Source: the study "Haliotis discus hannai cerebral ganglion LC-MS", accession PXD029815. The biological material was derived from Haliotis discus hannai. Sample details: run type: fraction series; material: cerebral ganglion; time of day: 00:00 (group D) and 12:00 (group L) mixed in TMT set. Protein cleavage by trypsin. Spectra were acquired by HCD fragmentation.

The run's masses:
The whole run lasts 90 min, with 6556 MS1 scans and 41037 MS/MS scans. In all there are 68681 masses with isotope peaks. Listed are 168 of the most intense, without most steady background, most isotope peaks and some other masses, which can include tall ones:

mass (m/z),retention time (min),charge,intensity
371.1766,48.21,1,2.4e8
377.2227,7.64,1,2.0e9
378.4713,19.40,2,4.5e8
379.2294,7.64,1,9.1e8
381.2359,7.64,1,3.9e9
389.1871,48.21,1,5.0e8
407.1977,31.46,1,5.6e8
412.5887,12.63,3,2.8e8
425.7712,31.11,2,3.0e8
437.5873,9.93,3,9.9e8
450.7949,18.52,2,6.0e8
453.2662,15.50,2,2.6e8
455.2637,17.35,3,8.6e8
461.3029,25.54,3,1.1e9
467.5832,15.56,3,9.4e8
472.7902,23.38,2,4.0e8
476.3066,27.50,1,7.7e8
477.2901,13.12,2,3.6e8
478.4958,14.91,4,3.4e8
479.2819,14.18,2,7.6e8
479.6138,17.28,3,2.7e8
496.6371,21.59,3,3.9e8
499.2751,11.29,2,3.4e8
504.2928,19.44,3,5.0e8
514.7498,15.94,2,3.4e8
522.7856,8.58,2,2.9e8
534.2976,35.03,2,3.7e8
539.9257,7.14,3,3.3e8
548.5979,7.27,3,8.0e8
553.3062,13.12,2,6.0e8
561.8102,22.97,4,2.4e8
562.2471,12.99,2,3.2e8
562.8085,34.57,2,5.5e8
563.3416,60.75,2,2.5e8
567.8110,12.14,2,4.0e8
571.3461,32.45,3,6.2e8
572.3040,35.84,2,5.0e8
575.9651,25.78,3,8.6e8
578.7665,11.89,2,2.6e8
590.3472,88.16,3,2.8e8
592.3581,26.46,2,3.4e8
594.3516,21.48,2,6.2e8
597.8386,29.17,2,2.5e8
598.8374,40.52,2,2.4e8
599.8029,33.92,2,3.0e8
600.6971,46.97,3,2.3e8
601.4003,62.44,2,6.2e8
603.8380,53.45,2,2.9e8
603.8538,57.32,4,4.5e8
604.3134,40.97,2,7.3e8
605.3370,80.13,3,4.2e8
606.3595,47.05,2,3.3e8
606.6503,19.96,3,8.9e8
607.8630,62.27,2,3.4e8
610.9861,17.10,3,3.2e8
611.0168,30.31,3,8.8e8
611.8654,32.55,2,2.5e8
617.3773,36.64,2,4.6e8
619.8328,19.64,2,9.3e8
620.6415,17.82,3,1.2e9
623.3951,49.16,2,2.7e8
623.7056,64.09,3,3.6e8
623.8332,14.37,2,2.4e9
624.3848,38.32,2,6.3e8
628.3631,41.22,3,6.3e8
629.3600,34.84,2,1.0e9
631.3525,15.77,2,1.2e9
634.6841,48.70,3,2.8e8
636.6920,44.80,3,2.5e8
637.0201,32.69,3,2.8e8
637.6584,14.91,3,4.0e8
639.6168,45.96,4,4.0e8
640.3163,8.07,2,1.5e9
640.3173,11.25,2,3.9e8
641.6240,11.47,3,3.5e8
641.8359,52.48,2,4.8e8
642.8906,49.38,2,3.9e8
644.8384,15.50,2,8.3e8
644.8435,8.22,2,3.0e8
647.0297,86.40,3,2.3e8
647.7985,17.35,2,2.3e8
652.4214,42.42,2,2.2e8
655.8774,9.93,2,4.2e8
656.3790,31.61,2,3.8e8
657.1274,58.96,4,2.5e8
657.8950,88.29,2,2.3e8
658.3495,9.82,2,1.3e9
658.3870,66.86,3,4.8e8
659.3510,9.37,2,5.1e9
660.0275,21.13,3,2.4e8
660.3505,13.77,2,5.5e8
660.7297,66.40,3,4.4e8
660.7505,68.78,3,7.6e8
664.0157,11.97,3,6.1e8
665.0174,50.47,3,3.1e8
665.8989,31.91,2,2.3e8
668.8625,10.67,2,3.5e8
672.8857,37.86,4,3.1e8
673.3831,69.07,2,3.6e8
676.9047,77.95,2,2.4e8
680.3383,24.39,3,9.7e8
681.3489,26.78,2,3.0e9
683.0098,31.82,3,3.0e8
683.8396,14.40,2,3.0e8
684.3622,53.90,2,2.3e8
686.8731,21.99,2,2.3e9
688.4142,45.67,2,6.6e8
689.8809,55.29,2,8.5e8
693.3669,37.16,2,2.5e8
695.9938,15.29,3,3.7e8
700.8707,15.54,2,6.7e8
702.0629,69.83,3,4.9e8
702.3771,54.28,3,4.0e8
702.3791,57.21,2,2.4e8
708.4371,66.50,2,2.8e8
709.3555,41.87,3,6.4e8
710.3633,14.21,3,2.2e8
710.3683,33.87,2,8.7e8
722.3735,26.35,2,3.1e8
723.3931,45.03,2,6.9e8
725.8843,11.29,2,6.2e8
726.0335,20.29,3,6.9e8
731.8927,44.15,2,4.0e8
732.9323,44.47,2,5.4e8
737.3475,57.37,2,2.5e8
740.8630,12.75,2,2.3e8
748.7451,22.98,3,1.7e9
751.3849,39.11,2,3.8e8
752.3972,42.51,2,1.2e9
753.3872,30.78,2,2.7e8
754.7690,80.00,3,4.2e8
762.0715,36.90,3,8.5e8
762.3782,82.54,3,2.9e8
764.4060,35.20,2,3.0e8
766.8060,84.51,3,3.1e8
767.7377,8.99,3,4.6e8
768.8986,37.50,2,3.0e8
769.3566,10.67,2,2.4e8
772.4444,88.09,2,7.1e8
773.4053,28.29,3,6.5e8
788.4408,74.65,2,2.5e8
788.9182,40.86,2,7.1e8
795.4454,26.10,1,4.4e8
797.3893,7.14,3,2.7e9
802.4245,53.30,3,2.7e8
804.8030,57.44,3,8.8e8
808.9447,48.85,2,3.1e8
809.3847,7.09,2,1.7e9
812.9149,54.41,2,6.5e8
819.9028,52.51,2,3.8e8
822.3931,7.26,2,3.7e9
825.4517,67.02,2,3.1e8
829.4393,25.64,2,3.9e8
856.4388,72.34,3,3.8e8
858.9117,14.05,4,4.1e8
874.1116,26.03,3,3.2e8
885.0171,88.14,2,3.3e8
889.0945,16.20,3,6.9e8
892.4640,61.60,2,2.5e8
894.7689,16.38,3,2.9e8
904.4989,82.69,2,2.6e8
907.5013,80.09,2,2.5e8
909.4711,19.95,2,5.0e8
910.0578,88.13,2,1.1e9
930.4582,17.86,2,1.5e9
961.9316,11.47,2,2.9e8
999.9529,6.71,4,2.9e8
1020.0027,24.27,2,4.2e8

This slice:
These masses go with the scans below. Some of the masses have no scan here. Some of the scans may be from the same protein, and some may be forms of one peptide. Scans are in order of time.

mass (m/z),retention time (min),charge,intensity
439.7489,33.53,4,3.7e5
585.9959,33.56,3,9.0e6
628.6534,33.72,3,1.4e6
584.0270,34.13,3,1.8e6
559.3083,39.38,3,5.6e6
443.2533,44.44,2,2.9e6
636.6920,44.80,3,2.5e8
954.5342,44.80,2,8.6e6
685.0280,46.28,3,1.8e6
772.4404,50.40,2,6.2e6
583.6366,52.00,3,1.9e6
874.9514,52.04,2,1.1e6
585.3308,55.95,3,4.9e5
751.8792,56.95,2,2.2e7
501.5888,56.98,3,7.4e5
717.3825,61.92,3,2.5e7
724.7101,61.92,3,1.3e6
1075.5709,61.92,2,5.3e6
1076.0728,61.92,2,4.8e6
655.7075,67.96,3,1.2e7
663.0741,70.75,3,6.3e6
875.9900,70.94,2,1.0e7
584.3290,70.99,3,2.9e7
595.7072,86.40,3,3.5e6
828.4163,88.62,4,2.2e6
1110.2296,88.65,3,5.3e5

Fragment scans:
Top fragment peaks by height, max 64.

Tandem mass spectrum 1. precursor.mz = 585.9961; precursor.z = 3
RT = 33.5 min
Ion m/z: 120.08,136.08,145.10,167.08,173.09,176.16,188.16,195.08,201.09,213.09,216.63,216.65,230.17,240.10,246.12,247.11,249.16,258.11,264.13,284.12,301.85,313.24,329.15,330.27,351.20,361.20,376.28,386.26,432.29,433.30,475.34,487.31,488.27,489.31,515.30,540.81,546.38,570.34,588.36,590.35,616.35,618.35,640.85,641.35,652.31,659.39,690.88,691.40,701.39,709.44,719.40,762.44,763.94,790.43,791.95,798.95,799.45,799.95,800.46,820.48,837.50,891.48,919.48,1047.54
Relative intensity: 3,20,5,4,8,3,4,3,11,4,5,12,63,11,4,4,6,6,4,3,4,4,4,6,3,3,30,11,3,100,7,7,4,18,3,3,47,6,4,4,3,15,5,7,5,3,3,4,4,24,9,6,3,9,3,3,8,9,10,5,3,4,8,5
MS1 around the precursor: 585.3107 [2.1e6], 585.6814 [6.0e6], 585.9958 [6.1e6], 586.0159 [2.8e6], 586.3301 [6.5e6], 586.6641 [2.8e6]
Matches:
* MK(+229.16)ETAEQYLGK(+229.16) (99%)
Source protein: Heat shock protein 70 (Q2MJK5, Haliotis discus)
Fragment ions:
y2: 433.30
cleaved tag: 230.17
y3: 546.38
y1: 376.28
y4: 709.44
immonium Y: 136.08
b2: 489.31
b3: 618.35
int(EQ-H2O): 240.10
int(AE): 201.09
b5: 790.43
b4: 719.40
b6: 919.48
int(TA): 173.09
int(K(+229.16)E): 487.31
int(EQ): 258.11
int(K(+229.16)ET-H2O): 570.34
a5: 762.44
b7: 1047.54
int(TA-CO): 145.10
y5-NH3: 820.48
a3: 590.35
b4-H2O: 701.39
int(K(+229.16)ET): 588.36
int(AEQ): 329.15
a4: 691.40
a6: 891.48
int(K(+229.16)ETA): 659.39
b4-H2O(2+): 351.20
y5: 837.50

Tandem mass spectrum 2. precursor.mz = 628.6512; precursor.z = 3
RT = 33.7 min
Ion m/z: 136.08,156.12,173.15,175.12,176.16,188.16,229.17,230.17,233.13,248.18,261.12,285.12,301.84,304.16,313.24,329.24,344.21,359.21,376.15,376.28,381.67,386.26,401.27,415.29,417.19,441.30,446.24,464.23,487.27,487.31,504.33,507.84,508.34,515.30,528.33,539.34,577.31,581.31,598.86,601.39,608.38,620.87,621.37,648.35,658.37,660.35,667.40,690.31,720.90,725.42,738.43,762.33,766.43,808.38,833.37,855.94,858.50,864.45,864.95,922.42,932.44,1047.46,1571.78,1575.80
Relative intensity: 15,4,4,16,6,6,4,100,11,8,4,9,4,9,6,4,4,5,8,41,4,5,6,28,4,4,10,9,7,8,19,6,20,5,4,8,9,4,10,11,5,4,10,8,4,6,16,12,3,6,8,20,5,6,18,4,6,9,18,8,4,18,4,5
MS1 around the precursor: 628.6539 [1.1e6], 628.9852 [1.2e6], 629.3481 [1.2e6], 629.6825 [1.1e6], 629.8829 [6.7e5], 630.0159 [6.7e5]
Matches:
* (+229.16)-EQC(+57.02)DAVDVAYQK(+229.16) (90%)
Source protein: Tektin (A0A8F5VSB3, Haliotis discus)
Fragment ions:
cleaved tag: 230.17
y1: 376.28
b4: 762.33
y2: 504.33
b5: 833.37
b7: 1047.46
y3: 667.40
immonium Y: 136.08
y4: 738.43
y2-NH3: 487.31
b2: 487.27
b1: 359.21
b6: 932.44

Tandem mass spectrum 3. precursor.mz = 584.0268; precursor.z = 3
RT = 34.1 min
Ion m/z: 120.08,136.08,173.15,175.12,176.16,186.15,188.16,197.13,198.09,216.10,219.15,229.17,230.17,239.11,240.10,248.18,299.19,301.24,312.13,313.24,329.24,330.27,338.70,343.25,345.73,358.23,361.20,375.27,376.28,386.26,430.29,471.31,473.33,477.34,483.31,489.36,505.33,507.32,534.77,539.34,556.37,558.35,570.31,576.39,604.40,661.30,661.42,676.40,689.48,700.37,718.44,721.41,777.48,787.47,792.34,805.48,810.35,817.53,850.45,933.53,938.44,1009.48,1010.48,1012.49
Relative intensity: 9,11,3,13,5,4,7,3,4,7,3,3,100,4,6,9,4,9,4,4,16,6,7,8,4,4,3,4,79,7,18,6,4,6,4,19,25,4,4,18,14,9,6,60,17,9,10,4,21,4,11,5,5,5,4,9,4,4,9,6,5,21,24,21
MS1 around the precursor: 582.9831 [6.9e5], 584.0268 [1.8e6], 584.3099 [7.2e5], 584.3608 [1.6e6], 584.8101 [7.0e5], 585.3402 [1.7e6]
Matches:
* K(+229.16)FVGGSQQISIK(+229.16) (98%)
Source protein: Amine oxidase (A0A977R1B8, Haliotis discus)
Fragment ions:
cleaved tag: 230.17
y1: 376.28
y3: 576.39
b2: 505.33
y4: 689.48
y2: 489.36
b3: 604.40
b5: 718.44
b4: 661.42
b6: 805.48
immonium F: 120.08
a2: 477.34
a1: 330.27
b7: 933.53
a6: 777.48
b6-H2O: 787.47
y5: 817.53

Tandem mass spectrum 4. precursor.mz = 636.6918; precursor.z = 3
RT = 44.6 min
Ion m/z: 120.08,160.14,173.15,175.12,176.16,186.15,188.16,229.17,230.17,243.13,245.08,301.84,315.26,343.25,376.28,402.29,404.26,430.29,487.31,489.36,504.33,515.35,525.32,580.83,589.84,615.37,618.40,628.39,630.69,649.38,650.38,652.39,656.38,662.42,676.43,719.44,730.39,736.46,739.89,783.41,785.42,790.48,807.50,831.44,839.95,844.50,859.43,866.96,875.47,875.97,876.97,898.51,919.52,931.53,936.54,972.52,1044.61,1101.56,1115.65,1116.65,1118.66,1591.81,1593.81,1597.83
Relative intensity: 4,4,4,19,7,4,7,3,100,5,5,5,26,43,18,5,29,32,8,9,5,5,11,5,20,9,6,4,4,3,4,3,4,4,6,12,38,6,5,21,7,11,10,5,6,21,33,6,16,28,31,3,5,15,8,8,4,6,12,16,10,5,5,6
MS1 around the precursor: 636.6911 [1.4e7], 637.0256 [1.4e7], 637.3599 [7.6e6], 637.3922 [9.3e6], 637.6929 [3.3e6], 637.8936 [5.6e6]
Matches:
* (+229.16)-MVN(+0.98)HFIQEFK(+229.16)R (15%)
* (+229.16)-MVN(+0.98)HFIEQFK(+229.16)R (15%)
The order of two neighbouring residues is in doubt.
Source protein: Heat shock protein 70 (Q2MJK5, Haliotis discus), if the peptide is right
Fragment ions for the leading candidate:
cleaved tag: 230.17
b5: 859.43
y1: 175.12
y4-H2O: 790.48
y6(2+): 525.32
y5: 936.54
b6: 972.52
y2-NH3: 515.35
y5-NH3: 919.52
a5: 831.44
immonium F: 120.08
y3-NH3: 662.42
prec-H2O(3+): 630.69

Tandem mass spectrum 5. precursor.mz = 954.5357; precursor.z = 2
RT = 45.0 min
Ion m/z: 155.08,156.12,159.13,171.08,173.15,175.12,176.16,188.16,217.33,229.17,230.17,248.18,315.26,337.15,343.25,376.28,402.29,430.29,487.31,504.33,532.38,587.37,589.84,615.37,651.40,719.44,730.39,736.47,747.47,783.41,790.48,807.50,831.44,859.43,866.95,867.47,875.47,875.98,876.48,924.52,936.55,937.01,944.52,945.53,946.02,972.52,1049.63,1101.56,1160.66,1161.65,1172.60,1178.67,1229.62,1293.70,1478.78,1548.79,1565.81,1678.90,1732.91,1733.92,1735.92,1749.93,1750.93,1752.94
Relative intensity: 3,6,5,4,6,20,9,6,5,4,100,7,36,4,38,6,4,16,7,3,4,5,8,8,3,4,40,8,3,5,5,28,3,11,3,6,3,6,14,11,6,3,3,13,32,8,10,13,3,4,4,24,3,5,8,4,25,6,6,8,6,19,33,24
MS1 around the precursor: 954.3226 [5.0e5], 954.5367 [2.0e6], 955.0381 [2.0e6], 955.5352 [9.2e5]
Matches:
* (+229.16)-MVN(+0.98)HFIEQFK(+229.16)R (25%)
* (+229.16)-MVN(+0.98)HFIQEFK(+229.16)R (10%)
The order of two neighbouring residues is in doubt.
Fragment ions for the leading candidate:
cleaved tag: 230.17
prec-NH3(2+): 946.02
y4: 807.50
y1: 175.12
b7: 1101.56
prec-H2O(2+): 945.53
b5: 859.43
y6: 1049.63
b6: 972.52
b10(2+): 867.47
y5: 936.55
y4-NH3: 790.48
y2: 532.38
a5: 831.44
b8: 1229.62
a6: 944.52

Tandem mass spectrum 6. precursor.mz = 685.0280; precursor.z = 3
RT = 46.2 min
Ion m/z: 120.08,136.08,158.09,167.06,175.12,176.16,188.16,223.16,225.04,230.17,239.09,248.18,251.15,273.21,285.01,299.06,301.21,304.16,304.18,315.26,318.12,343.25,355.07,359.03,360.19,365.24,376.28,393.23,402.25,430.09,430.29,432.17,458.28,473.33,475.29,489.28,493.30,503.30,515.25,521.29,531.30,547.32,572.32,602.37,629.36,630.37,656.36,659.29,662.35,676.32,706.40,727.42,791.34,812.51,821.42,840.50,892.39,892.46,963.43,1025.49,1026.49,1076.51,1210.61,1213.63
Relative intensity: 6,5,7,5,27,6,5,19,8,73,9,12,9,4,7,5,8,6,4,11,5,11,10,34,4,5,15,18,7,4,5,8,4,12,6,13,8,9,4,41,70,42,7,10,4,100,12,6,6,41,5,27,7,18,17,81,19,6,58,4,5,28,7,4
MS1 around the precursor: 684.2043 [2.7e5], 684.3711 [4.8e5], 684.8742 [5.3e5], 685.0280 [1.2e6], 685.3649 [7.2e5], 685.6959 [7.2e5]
Matches:
* (+229.16)-ATEVPLHIATDNLNC(+57.02)R (99%)
Source protein: Tektin (A0A8F5VSB3, Haliotis discus)
Fragment ions:
b4: 630.37
b6: 840.50
cleaved tag: 230.17
b3: 531.30
y8: 963.43
y5: 676.32
y9: 1076.51
b5: 727.42
y1: 175.12
y7: 892.39
int(LH-CO): 223.16
a6: 812.51
b7(2+): 489.28
a4: 602.37
a3: 503.30
int(LH): 251.15
b1: 301.21
y3-NH3: 432.17
y6: 791.34
y1-NH3: 158.09
b2: 402.25
y5-NH3: 659.29
y2-NH3: 318.12
a1: 273.21

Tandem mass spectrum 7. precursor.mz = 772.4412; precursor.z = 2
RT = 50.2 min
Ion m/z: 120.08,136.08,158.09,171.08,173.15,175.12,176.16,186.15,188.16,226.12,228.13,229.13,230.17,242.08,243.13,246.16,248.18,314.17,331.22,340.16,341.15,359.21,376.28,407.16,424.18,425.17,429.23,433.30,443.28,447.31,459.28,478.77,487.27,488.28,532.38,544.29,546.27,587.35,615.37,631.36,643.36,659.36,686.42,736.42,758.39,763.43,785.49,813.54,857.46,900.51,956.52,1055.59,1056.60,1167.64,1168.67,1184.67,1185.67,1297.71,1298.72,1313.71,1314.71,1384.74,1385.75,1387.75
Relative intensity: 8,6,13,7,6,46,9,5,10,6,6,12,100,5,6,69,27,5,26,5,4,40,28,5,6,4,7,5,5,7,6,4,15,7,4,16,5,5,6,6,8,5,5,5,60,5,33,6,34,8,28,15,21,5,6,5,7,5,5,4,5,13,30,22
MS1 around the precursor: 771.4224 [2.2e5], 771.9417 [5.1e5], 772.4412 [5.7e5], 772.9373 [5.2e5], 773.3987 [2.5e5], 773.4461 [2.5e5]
Matches:
* (+229.16)-EQGVDVVVLEAR at M+1 (99%)
Source protein: Amine oxidase (A0A977R1B8, Haliotis discus)
Fragment ions:
cleaved tag: 230.17
y2: 246.16
b5: 758.39
y1: 175.12
b1: 359.21
b6: 857.46
y7: 785.49
b7: 956.52
a1: 331.22
y10: 1056.60
b3: 544.29
b8: 1055.59
b2: 487.27
y1-NH3: 158.09
y2-NH3: 229.13
y8: 900.51
b4: 643.36
y11 13C: 1185.67
y4: 488.28
a2: 459.28
int(LE): 243.13
b9: 1168.67
a4: 615.37
y6: 686.42
y11: 1184.67
b10 13C: 1298.72
y5: 587.35
prec-NH3(2+): 763.43
b10: 1297.71
int(VDV): 314.17
y11-NH3: 1167.64

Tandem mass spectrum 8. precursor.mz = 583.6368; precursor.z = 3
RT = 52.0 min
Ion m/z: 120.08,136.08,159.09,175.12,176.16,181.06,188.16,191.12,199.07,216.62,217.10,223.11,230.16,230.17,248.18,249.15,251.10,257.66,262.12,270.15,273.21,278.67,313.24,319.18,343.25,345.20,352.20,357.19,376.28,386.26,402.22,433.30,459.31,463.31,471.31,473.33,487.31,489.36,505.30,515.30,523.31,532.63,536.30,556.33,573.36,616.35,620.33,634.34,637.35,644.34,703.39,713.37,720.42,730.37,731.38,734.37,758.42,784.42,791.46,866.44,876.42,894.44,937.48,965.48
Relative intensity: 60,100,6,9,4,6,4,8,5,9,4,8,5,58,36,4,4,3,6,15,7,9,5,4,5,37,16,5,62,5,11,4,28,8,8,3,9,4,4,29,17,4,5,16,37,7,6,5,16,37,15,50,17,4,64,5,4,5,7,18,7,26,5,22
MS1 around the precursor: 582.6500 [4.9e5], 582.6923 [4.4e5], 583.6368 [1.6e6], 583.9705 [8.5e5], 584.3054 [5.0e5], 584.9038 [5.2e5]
Matches:
* (+229.16)-N(+0.98)GLESYAFNM(+15.99)K(+229.16) (99%)
Source protein: Heat shock protein 70 (Q2MJK5, Haliotis discus)
Fragment ions:
immonium Y: 136.08
b5: 731.38
y1: 376.28
immonium F: 120.08
cleaved tag: 230.17
b5-H2O: 713.37
y3-CH4SO: 573.36
b1: 345.20
b4: 644.34
b3: 515.30
y2-CH4SO: 459.31
b6: 894.44
b7: 965.48
a6: 866.44
y4-CH4SO: 720.42
y2: 523.31
y3: 637.35
b2: 402.22
a3: 487.31
int(SY-CO): 223.11
b6-H2O: 876.42
a4: 616.35
y5-CH4SO: 791.46
int(FN): 262.12
y3-NH3: 620.33
y4: 784.42
a7: 937.48
y2-H2O: 505.30
int(SY): 251.10
y3(2+): 319.18

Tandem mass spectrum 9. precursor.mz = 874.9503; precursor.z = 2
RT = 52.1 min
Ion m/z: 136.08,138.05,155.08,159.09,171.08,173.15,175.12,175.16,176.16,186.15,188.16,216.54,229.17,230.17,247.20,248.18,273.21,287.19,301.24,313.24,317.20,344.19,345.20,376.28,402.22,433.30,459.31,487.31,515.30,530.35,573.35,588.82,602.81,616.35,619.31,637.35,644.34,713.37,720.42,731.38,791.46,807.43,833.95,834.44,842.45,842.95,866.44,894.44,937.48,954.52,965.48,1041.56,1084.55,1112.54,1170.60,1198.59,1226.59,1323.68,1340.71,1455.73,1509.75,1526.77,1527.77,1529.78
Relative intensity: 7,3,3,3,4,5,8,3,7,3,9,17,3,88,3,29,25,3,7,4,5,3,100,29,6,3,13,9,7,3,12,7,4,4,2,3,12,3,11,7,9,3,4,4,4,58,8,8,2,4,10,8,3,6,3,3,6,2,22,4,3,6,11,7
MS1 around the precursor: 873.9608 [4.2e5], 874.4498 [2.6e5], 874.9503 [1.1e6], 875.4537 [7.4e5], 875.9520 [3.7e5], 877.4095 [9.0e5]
Same neutral mass as scan 8, in a different charge state and at about the same time. Shared peaks include scan 8's b2, b3, b4, b5, b6, b7, y1 and y3.
Matches:
* (+229.16)-N(+0.98)GLESYAFNM(+15.99)K(+229.16) (99%)
Source protein: Heat shock protein 70 (Q2MJK5, Haliotis discus)
Fragment ions:
b1: 345.20
cleaved tag: 230.17
prec-CH4SO(2+): 842.95
y1: 376.28
y10-CH4SO: 1340.71
y2-CH4SO: 459.31
y3-CH4SO: 573.35
b4: 644.34
y4-CH4SO: 720.42
b7: 965.48
y5-CH4SO: 791.46
a3: 487.31
prec-NH3(2+): 866.44
y7-CH4SO: 1041.56
b6: 894.44
b5: 731.38
b3: 515.30
immonium Y: 136.08
b2: 402.22
b8: 1112.54
b9: 1226.59
a1: 317.20
a4: 616.35
y6-CH4SO: 954.52
a8: 1084.55
b5-H2O: 713.37
y8-CH4SO: 1170.60
a9: 1198.59
y3: 637.35
a7: 937.48

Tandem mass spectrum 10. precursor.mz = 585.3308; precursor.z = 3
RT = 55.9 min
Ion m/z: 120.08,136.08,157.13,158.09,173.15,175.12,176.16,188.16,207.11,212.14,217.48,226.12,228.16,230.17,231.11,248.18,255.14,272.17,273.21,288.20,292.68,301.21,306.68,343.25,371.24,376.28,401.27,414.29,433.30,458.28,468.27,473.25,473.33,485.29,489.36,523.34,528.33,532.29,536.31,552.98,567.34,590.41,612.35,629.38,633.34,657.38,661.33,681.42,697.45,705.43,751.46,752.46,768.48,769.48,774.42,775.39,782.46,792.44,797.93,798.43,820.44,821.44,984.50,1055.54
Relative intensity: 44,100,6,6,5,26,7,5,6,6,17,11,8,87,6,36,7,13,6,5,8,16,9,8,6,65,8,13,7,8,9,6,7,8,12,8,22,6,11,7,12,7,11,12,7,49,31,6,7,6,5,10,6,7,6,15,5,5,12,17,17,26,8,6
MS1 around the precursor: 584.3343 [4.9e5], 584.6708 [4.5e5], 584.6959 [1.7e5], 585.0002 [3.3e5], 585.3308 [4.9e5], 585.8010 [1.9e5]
Matches:
* (+229.16)-ALNEYYAIVGRPR at M+3 (90%)
Source protein: Neuropeptide F (A0A2R4LUY9, Haliotis discus)
Fragment ions:
immonium Y: 136.08
cleaved tag: 230.17
b4: 657.38
b5 13C: 821.44
y1: 175.12
b3: 528.33
b5: 820.44
b1: 301.21
y2: 272.17
b2: 414.29
a4: 629.38
y5-NH3: 567.34
y7-NH3 13C: 752.46
y4-NH3: 468.27
y5(2+): 292.68
y4: 485.29
y7 13C: 769.48
y2-NH3: 255.14
y6: 697.45
a1: 273.21
y1-NH3: 158.09
y7: 768.48
a5: 792.44
y7-NH3: 751.46

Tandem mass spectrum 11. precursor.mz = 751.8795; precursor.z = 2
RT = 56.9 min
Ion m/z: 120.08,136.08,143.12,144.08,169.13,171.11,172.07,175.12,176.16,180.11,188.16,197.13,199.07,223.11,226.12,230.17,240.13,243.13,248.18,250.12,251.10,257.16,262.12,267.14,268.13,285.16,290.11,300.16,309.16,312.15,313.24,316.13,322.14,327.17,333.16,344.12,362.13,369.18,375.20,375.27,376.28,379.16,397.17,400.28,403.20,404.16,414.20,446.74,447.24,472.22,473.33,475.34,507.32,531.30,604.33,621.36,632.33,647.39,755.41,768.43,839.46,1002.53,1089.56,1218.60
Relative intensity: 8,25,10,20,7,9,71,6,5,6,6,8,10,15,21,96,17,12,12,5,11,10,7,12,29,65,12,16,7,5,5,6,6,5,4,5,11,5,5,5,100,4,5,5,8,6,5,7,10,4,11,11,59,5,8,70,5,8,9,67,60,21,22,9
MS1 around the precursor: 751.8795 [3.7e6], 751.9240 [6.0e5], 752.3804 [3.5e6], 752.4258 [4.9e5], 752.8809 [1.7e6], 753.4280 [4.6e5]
Matches:
* NGLESYAFNMK(+229.16) (99%)
Source protein: Heat shock protein 70 (Q2MJK5, Haliotis discus)
Fragment ions:
y1: 376.28
cleaved tag: 230.17
b2: 172.07
y3: 621.36
y4: 768.43
b3: 285.16
y5: 839.46
y2: 507.32
b3-NH3: 268.13
immonium Y: 136.08
y7: 1089.56
y6: 1002.53
a2: 144.08
int(GLE): 300.16
int(SY-CO): 223.11
int(LE): 243.13
b3-H2O: 267.14
int(SY): 251.10
int(GL-CO): 143.12
a3: 257.16
y8: 1218.60
int(GL): 171.11
immonium F: 120.08
y3-NH3: 604.33
int(FN): 262.12
int(SYA): 322.14
b4: 414.20
b4-NH3: 397.17
int(AFN): 333.16

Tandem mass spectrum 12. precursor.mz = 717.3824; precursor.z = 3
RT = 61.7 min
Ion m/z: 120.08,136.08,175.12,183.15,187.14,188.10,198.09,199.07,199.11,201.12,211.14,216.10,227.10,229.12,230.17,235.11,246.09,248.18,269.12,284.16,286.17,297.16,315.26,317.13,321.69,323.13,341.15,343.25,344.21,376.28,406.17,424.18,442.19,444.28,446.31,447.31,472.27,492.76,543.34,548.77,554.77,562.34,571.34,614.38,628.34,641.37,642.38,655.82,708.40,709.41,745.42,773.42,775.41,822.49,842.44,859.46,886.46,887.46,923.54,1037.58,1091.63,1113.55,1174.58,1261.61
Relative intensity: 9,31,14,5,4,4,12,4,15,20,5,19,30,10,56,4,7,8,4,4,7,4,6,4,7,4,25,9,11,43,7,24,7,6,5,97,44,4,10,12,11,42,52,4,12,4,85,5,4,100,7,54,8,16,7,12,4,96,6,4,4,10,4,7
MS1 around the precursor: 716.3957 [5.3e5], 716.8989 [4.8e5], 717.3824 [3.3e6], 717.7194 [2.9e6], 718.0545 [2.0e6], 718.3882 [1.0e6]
Matches:
* (+229.16)-NQVAMNPENTIFDAK(+229.16) (99%)
Source protein: Heat shock protein 70 (Q2MJK5, Haliotis discus)
Fragment ions:
y4: 709.41
y2: 447.31
b6: 887.46
b4: 642.38
cleaved tag: 230.17
b5: 773.42
b3: 571.34
b2: 472.27
y1: 376.28
y3: 562.34
int(PE): 227.10
int(NPE): 341.15
int(NT): 216.10
y5: 822.49
int(PE-CO): 199.11
int(NT-H2O): 198.09
a6: 859.46
b1: 344.21
b8: 1113.55
a3: 543.34
immonium F: 120.08
int(MN): 246.09
a5: 745.42
int(PENT): 442.19
a2: 444.28
y6: 923.54
int(AMN): 317.13
y7: 1037.58
a4: 614.38
int(NT-CO): 188.10
int(NPE-H2O): 323.13

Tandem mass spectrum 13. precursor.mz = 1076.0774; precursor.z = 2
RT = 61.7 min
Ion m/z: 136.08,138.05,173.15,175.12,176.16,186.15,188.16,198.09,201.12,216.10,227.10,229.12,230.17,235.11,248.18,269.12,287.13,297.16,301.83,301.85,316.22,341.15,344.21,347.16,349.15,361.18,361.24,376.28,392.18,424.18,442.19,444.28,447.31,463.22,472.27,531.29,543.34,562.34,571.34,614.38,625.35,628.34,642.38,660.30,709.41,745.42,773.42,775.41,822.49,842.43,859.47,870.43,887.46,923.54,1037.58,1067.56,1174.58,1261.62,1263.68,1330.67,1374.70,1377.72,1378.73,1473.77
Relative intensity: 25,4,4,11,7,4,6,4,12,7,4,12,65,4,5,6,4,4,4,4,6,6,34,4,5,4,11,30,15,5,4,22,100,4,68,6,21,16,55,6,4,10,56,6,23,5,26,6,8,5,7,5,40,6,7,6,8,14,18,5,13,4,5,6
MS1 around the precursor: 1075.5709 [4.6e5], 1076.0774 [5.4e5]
Matches:
* (+229.16)-NQVAMNPENTIFDAK(+229.16) at M+1 (90%)
Source protein: Heat shock protein 70 (Q2MJK5, Haliotis discus)
Fragment ions:
y2: 447.31
b2: 472.27
cleaved tag: 230.17
b4: 642.38
b3: 571.34
b6: 887.46
b1: 344.21
y1: 376.28
b5: 773.42
y4: 709.41
a2: 444.28
a3: 543.34
y9: 1263.68
y3: 562.34
y5: 822.49
int(NT): 216.10
a6: 859.47
y7: 1037.58
a4: 614.38
a1: 316.22
int(NPE): 341.15
y6: 923.54
b6-NH3: 870.43
y10 13C: 1378.73
a5: 745.42
int(NT-H2O): 198.09
b4-NH3: 625.35
y10: 1377.72
int(PE): 227.10
int(PENT): 442.19

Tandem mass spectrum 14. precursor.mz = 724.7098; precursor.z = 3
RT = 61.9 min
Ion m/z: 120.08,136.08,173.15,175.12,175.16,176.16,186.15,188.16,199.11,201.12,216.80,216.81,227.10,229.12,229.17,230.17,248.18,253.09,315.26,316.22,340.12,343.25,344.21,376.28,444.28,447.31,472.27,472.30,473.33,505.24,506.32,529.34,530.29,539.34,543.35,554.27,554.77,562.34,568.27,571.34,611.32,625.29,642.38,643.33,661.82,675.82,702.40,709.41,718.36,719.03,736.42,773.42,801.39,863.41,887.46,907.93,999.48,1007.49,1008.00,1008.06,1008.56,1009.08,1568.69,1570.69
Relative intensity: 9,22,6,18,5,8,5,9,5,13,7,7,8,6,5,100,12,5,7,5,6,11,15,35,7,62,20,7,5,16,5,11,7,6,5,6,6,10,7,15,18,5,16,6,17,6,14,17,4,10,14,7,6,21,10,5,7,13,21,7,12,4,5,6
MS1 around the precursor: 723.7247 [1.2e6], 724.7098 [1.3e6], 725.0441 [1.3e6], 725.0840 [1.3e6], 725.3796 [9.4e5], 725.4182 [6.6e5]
Against scan 12, the neutral mass is about 21.98 Da heavier. The peaks in common include that scan's b3, b4, b5, b6, y1, y2, y3 and y4.
Matches:
* (+229.16)-NQVAMNPENTIFDAK(+229.16) + a sodium ion in place of a proton (+21.982 Da) (site open) (90%)
Source protein: Heat shock protein 70 (Q2MJK5, Haliotis discus)
Fragment ions:
cleaved tag: 230.17
y2: 447.31
y1: 376.28
b2: 472.27
y4: 709.41
b4: 642.38
b3: 571.34
b1: 344.21
y3: 562.34
b6: 887.46
prec-NH3(3+): 719.03
immonium F: 120.08
a2: 444.28
b5: 773.42
y12(2+): 801.39
y9(2+): 643.33
a1: 316.22
a3: 543.35

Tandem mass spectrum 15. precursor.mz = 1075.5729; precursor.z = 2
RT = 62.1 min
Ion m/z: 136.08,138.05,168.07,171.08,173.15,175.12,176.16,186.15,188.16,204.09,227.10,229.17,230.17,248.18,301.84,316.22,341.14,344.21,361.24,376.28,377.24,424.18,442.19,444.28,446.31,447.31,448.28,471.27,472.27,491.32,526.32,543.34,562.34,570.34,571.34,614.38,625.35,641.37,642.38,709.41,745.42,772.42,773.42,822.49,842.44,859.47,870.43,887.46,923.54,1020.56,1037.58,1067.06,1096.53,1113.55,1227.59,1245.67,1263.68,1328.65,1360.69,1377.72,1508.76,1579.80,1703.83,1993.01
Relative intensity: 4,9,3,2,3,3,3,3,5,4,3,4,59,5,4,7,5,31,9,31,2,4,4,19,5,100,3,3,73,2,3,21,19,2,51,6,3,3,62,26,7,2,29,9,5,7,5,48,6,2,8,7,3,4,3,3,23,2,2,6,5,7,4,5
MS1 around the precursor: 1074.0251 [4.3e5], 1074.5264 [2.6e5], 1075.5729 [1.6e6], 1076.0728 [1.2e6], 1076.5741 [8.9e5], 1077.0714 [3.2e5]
Same neutral mass as scan 12, at another charge and at about the same time. Shared peaks include that scan's b8, y1, y2, y3, y4, y5, y6 and y7.
Matches:
* (+229.16)-NQVAMNPENTIFDAK(+229.16) (99%)
Source protein: Heat shock protein 70 (Q2MJK5, Haliotis discus)
Fragment ions:
y2: 447.31
b2: 472.27
b4: 642.38
cleaved tag: 230.17
b3: 571.34
b6: 887.46
b1: 344.21
y1: 376.28
b5: 773.42
y4: 709.41
y9: 1263.68
a3: 543.34
a2: 444.28
y3: 562.34
y5: 822.49
y7: 1037.58
a1: 316.22
y12: 1579.80
prec-NH3(2+): 1067.06
a6: 859.47
a5: 745.42
y6: 923.54
a4: 614.38
y10: 1377.72
int(NPE): 341.14
b6-NH3: 870.43
y11: 1508.76
b8: 1113.55
b13: 1703.83
int(PENT): 442.19
b4-NH3: 625.35
int(PE): 227.10
b9: 1227.59
y9-H2O: 1245.67
b8-NH3: 1096.53
y7-NH3: 1020.56
b10: 1328.65
y10-NH3: 1360.69

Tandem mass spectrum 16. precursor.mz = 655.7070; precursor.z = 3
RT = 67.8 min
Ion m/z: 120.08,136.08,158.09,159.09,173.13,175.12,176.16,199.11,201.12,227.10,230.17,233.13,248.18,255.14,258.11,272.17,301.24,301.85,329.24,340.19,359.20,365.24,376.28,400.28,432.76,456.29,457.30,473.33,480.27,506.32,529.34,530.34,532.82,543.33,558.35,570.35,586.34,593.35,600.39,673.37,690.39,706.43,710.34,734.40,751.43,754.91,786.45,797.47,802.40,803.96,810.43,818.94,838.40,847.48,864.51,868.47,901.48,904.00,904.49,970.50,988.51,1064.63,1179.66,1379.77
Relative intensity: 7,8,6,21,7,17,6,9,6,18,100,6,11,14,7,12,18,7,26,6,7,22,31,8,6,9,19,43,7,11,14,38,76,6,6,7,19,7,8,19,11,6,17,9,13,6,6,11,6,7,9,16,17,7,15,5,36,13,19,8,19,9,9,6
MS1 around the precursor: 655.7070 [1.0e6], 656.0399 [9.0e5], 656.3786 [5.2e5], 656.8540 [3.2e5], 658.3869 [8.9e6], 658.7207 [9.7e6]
Matches:
* (+229.16)-EALEIDTK(+229.16)C(+57.02)ASLR at M+1 (15%)
* (+229.16)-VVRTVSHRSYNVYR (10%)
The evidence is split between these peptides.
Source protein: Tektin (A0A8F5VSB3, Haliotis discus), if the peptide is right
Fragment ions for the leading candidate:
y7(2+): 532.82
y1: 175.12
y7: 1064.63
y8: 1179.66
b3: 543.33
b10-H2O(2+): 786.45
y1-NH3: 158.09

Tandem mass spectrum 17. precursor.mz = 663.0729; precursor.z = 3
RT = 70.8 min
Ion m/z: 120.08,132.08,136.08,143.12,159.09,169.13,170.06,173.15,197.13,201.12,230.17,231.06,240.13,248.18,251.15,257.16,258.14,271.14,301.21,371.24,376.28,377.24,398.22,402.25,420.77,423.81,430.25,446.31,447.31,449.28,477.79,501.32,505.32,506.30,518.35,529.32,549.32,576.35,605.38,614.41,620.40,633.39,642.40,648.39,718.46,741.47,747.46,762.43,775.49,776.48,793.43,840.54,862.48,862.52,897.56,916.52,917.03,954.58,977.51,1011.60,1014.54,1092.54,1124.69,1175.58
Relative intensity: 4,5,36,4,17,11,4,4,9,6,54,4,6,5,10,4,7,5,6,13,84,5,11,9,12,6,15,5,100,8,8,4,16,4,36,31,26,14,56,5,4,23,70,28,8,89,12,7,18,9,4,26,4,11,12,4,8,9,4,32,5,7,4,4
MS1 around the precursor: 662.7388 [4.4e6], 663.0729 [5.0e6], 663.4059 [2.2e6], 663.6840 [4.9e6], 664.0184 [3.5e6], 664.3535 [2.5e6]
Matches:
* (+229.16)-AEVIVVGGGLSGLSAAK(+229.16) at M+1 (99%)
Source protein: Amine oxidase (A0A977R1B8, Haliotis discus)
Fragment ions:
y2: 447.31
b5: 741.47
y1: 376.28
b4: 642.40
y4: 605.38
cleaved tag: 230.17
y3: 518.35
b9: 1011.60
b3: 529.32
b6: 840.54
y6: 775.49
b2: 430.25
b7: 897.56
y7: 862.52
a2: 402.25
b8: 954.58
y5: 718.46
int(GLS): 258.14
int(LS): 201.12
int(GLS-H2O): 240.13
b1: 301.21
a4: 614.41
int(VGGG): 271.14
a3: 501.32
b10: 1124.69

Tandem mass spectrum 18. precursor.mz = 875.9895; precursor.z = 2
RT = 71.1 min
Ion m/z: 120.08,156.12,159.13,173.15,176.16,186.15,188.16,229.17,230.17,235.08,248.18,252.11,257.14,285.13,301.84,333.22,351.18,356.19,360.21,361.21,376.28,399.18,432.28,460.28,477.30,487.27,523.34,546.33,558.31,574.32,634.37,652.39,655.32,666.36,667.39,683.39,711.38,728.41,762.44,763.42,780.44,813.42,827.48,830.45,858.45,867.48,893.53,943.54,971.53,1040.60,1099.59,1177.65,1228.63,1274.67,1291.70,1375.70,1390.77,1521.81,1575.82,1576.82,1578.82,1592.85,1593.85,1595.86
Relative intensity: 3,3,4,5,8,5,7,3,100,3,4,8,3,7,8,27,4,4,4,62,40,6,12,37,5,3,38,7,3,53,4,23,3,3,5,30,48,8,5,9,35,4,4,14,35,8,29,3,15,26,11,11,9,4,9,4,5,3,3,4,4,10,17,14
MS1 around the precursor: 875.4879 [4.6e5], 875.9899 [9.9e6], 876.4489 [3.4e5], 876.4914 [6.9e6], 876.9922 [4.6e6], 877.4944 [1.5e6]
Matches:
* (+229.16)-MVNHFIQEFK(+229.16) (99%)
Source protein: Heat shock protein 70 (Q2MJK5, Haliotis discus)
Fragment ions:
cleaved tag: 230.17
b1: 361.21
b3: 574.32
b4: 711.38
y1: 376.28
y2: 523.34
b2: 460.28
y4: 780.44
b5: 858.45
a4: 683.39
y5: 893.53
a1: 333.22
y6: 1040.60
y3: 652.39
b6: 971.53
a5: 830.45
a2: 432.28
b7: 1099.59
y7: 1177.65
b8: 1228.63
y4-NH3: 763.42
y8: 1291.70
int(NH): 252.11
prec-NH3(2+): 867.48
a3: 546.33
int(HF): 285.13
int(NHF): 399.18
y4-H2O: 762.44
y9: 1390.77
int(VNH): 351.18
y3-H2O: 634.37
y8-NH3: 1274.67
b9: 1375.70
int(HF-CO): 257.14
a6: 943.54
immonium F: 120.08

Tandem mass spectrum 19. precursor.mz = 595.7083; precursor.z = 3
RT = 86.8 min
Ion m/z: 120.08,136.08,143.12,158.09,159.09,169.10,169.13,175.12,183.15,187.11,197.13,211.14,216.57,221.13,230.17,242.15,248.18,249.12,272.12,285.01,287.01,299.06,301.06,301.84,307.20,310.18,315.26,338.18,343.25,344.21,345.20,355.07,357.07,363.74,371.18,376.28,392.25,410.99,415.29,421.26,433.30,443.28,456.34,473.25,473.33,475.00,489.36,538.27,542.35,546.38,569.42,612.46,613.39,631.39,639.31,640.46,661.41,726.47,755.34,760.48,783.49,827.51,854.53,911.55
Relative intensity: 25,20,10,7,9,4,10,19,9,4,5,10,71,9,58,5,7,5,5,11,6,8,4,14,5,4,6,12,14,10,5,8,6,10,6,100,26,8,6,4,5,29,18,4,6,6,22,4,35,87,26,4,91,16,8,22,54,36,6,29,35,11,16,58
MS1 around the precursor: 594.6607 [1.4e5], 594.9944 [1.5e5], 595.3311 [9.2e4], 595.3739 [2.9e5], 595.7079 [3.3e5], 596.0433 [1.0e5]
Matches:
* (+229.16)-NVVAIGAGIVDGIK(+229.16) at M+1 (99%)
Source protein: Glycerol-3-phosphate dehydrogenase [NAD(+)] (Gpdc1, A0A4Y1XS90, Haliotis discus)
Fragment ions:
y1: 376.28
b4: 613.39
y3: 546.38
cleaved tag: 230.17
b8: 911.55
y4: 661.41
b5: 726.47
b3: 542.35
b6: 783.49
b2: 443.28
y5: 760.48
y2: 489.36
b7: 854.53
b1: 344.21
a2: 415.29
int(VDG): 272.12
int(AIG): 242.15

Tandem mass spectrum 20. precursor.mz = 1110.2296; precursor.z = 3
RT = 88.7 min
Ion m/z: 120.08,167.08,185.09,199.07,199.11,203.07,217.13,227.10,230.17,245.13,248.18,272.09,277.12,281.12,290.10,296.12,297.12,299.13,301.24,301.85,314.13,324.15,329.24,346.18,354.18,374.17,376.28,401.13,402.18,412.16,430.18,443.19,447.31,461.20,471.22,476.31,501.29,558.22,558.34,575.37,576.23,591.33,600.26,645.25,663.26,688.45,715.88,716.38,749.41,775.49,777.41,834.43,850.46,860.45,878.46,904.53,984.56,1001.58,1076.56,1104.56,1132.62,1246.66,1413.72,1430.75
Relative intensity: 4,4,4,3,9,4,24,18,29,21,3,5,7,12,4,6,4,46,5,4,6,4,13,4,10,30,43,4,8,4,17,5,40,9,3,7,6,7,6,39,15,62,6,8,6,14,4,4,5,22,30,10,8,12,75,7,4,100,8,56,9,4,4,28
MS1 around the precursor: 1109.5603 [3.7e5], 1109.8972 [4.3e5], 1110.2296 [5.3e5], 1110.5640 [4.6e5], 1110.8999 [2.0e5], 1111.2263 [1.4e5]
Matches:
* (+229.16)-VFDWTPEP(+15.99)FESDSLPSNMPESLQAK(+229.16) at M+3 (90%)
Source protein: Sodium/potassium-transporting ATPase subunit beta (A0A386IQA0, Haliotis discus)
Fragment ions:
y7: 1001.58
b5: 878.46
b3: 591.33
b7: 1104.56
int(PSN): 299.13
y1: 376.28
y2: 447.31
y3: 575.37
b4: 777.41
cleaved tag: 230.17
y11: 1430.75
y5: 775.49
int(PE): 227.10
int(PSNM): 430.18
y4: 688.45
b1: 329.24
int(PSN-H2O): 281.12
b5-H2O: 860.45
y8: 1132.62
int(TP): 199.11
a5: 850.46
a7: 1076.56
b2: 476.31
y6: 904.53
int(FE): 277.12
int(PES): 314.13
y3-NH3: 558.34
y7(2+): 501.29
int(PES-H2O): 296.12
a4: 749.41
a1: 301.24
int(SDS-H2O): 272.09
y11(2+) 13C: 716.38
int(PS-H2O): 167.08
immonium F: 120.08
int(SD): 203.07
int(SDS): 290.10
int(PS): 185.09
y11-NH3: 1413.72
y9: 1246.66
y11(2+): 715.88
y7-NH3: 984.56

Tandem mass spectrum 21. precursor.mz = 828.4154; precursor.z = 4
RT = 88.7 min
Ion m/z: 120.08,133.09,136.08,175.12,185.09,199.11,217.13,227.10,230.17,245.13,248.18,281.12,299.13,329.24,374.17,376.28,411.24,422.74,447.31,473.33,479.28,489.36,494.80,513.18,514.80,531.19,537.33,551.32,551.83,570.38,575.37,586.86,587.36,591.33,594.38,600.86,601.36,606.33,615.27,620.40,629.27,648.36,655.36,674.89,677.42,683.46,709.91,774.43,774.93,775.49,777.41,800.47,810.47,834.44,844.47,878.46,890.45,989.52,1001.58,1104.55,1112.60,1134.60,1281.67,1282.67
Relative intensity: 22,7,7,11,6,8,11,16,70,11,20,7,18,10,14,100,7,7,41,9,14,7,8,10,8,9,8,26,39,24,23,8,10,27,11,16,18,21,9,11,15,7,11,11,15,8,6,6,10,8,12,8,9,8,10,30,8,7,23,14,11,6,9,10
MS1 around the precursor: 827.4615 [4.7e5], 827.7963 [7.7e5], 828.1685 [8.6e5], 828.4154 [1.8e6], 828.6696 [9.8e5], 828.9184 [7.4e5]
Matches:
* (+229.16)-VFDWTPEPFESDSLPSNMPESLQAK(+229.16) at M+1 (85%)
Source protein: Sodium/potassium-transporting ATPase subunit beta (A0A386IQA0, Haliotis discus)
Fragment ions:
y1: 376.28
cleaved tag: 230.17
y2: 447.31
b5: 878.46
b3: 591.33
y7: 1001.58
y3: 575.37
immonium F: 120.08
int(PSN): 299.13
b7: 1104.55
int(EPF): 374.17
b4: 777.41
b1: 329.24
y5: 775.49
int(PSN-H2O): 281.12

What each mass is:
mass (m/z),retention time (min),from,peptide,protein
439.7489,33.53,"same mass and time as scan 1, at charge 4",MK(+229.16)ETAEQYLGK(+229.16),Heat shock protein 70 (Q2MJK5)
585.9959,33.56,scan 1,MK(+229.16)ETAEQYLGK(+229.16),Heat shock protein 70 (Q2MJK5)
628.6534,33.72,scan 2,(+229.16)-EQC(+57.02)DAVDVAYQK(+229.16),Tektin (A0A8F5VSB3)
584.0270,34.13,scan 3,K(+229.16)FVGGSQQISIK(+229.16),Amine oxidase (A0A977R1B8)
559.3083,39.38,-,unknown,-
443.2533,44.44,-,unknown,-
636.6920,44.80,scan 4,(+229.16)-MVN(+0.98)HFIQEFK(+229.16)R (only a guess),"Heat shock protein 70 (Q2MJK5), if the peptide is right"
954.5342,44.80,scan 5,(+229.16)-MVN(+0.98)HFIEQFK(+229.16)R (only a guess),-
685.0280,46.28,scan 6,(+229.16)-ATEVPLHIATDNLNC(+57.02)R,Tektin (A0A8F5VSB3)
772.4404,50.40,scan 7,(+229.16)-EQGVDVVVLEAR at M+1,Amine oxidase (A0A977R1B8)
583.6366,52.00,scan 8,(+229.16)-N(+0.98)GLESYAFNM(+15.99)K(+229.16),Heat shock protein 70 (Q2MJK5)
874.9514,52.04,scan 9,(+229.16)-N(+0.98)GLESYAFNM(+15.99)K(+229.16),Heat shock protein 70 (Q2MJK5)
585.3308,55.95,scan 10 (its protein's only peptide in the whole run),(+229.16)-ALNEYYAIVGRPR at M+3,Neuropeptide F (A0A2R4LUY9) (rests on one peptide)
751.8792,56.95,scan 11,NGLESYAFNMK(+229.16),Heat shock protein 70 (Q2MJK5)
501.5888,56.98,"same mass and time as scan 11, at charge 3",NGLESYAFNMK(+229.16),Heat shock protein 70 (Q2MJK5)
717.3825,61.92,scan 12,(+229.16)-NQVAMNPENTIFDAK(+229.16),Heat shock protein 70 (Q2MJK5)
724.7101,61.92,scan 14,"(+229.16)-NQVAMNPENTIFDAK(+229.16) and a sodium ion in place of a proton (+21.982 Da), position not fixed by the fragments",Heat shock protein 70 (Q2MJK5)
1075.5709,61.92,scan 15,(+229.16)-NQVAMNPENTIFDAK(+229.16),Heat shock protein 70 (Q2MJK5)
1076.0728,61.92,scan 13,(+229.16)-NQVAMNPENTIFDAK(+229.16) at M+1,Heat shock protein 70 (Q2MJK5)
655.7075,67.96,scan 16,(+229.16)-EALEIDTK(+229.16)C(+57.02)ASLR at M+1 (only a guess),"Tektin (A0A8F5VSB3), if the peptide is right"
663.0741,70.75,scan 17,(+229.16)-AEVIVVGGGLSGLSAAK(+229.16) at M+1,Amine oxidase (A0A977R1B8)
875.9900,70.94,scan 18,(+229.16)-MVNHFIQEFK(+229.16),Heat shock protein 70 (Q2MJK5)
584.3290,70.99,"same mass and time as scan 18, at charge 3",(+229.16)-MVNHFIQEFK(+229.16),Heat shock protein 70 (Q2MJK5)
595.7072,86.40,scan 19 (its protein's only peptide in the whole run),(+229.16)-NVVAIGAGIVDGIK(+229.16) at M+1,Gpdc1 (rests on one peptide)
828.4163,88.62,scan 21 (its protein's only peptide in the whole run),(+229.16)-VFDWTPEPFESDSLPSNMPESLQAK(+229.16) at M+1,Sodium/potassium-transporting ATPase subunit beta (A0A386IQA0) (rests on one peptide)
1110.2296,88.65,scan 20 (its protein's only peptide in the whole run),(+229.16)-VFDWTPEP(+15.99)FESDSLPSNMPESLQAK(+229.16) at M+3,Sodium/potassium-transporting ATPase subunit beta (A0A386IQA0) (rests on one peptide)

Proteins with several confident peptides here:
- Scans 1, 8, 9, 11, 12, 13, 14, 15 and 18: 4 peptides of Heat shock protein 70 (Q2MJK5, Haliotis discus). These scans cover residues 56-70, 126-136, 236-245 and 539-549 of its 655 residues. Scan 4 may belong here too.
- Scans 2 and 6: 2 peptides of Tektin (A0A8F5VSB3, Haliotis discus). These scans cover residues 146-161 and 297-308 of its 449 residues. Scan 16 may belong here too.
- Scans 3, 7 and 17: 3 peptides of Amine oxidase (A0A977R1B8, Haliotis discus). These scans cover residues 31-47, 51-62 and 235-246 of its 544 residues.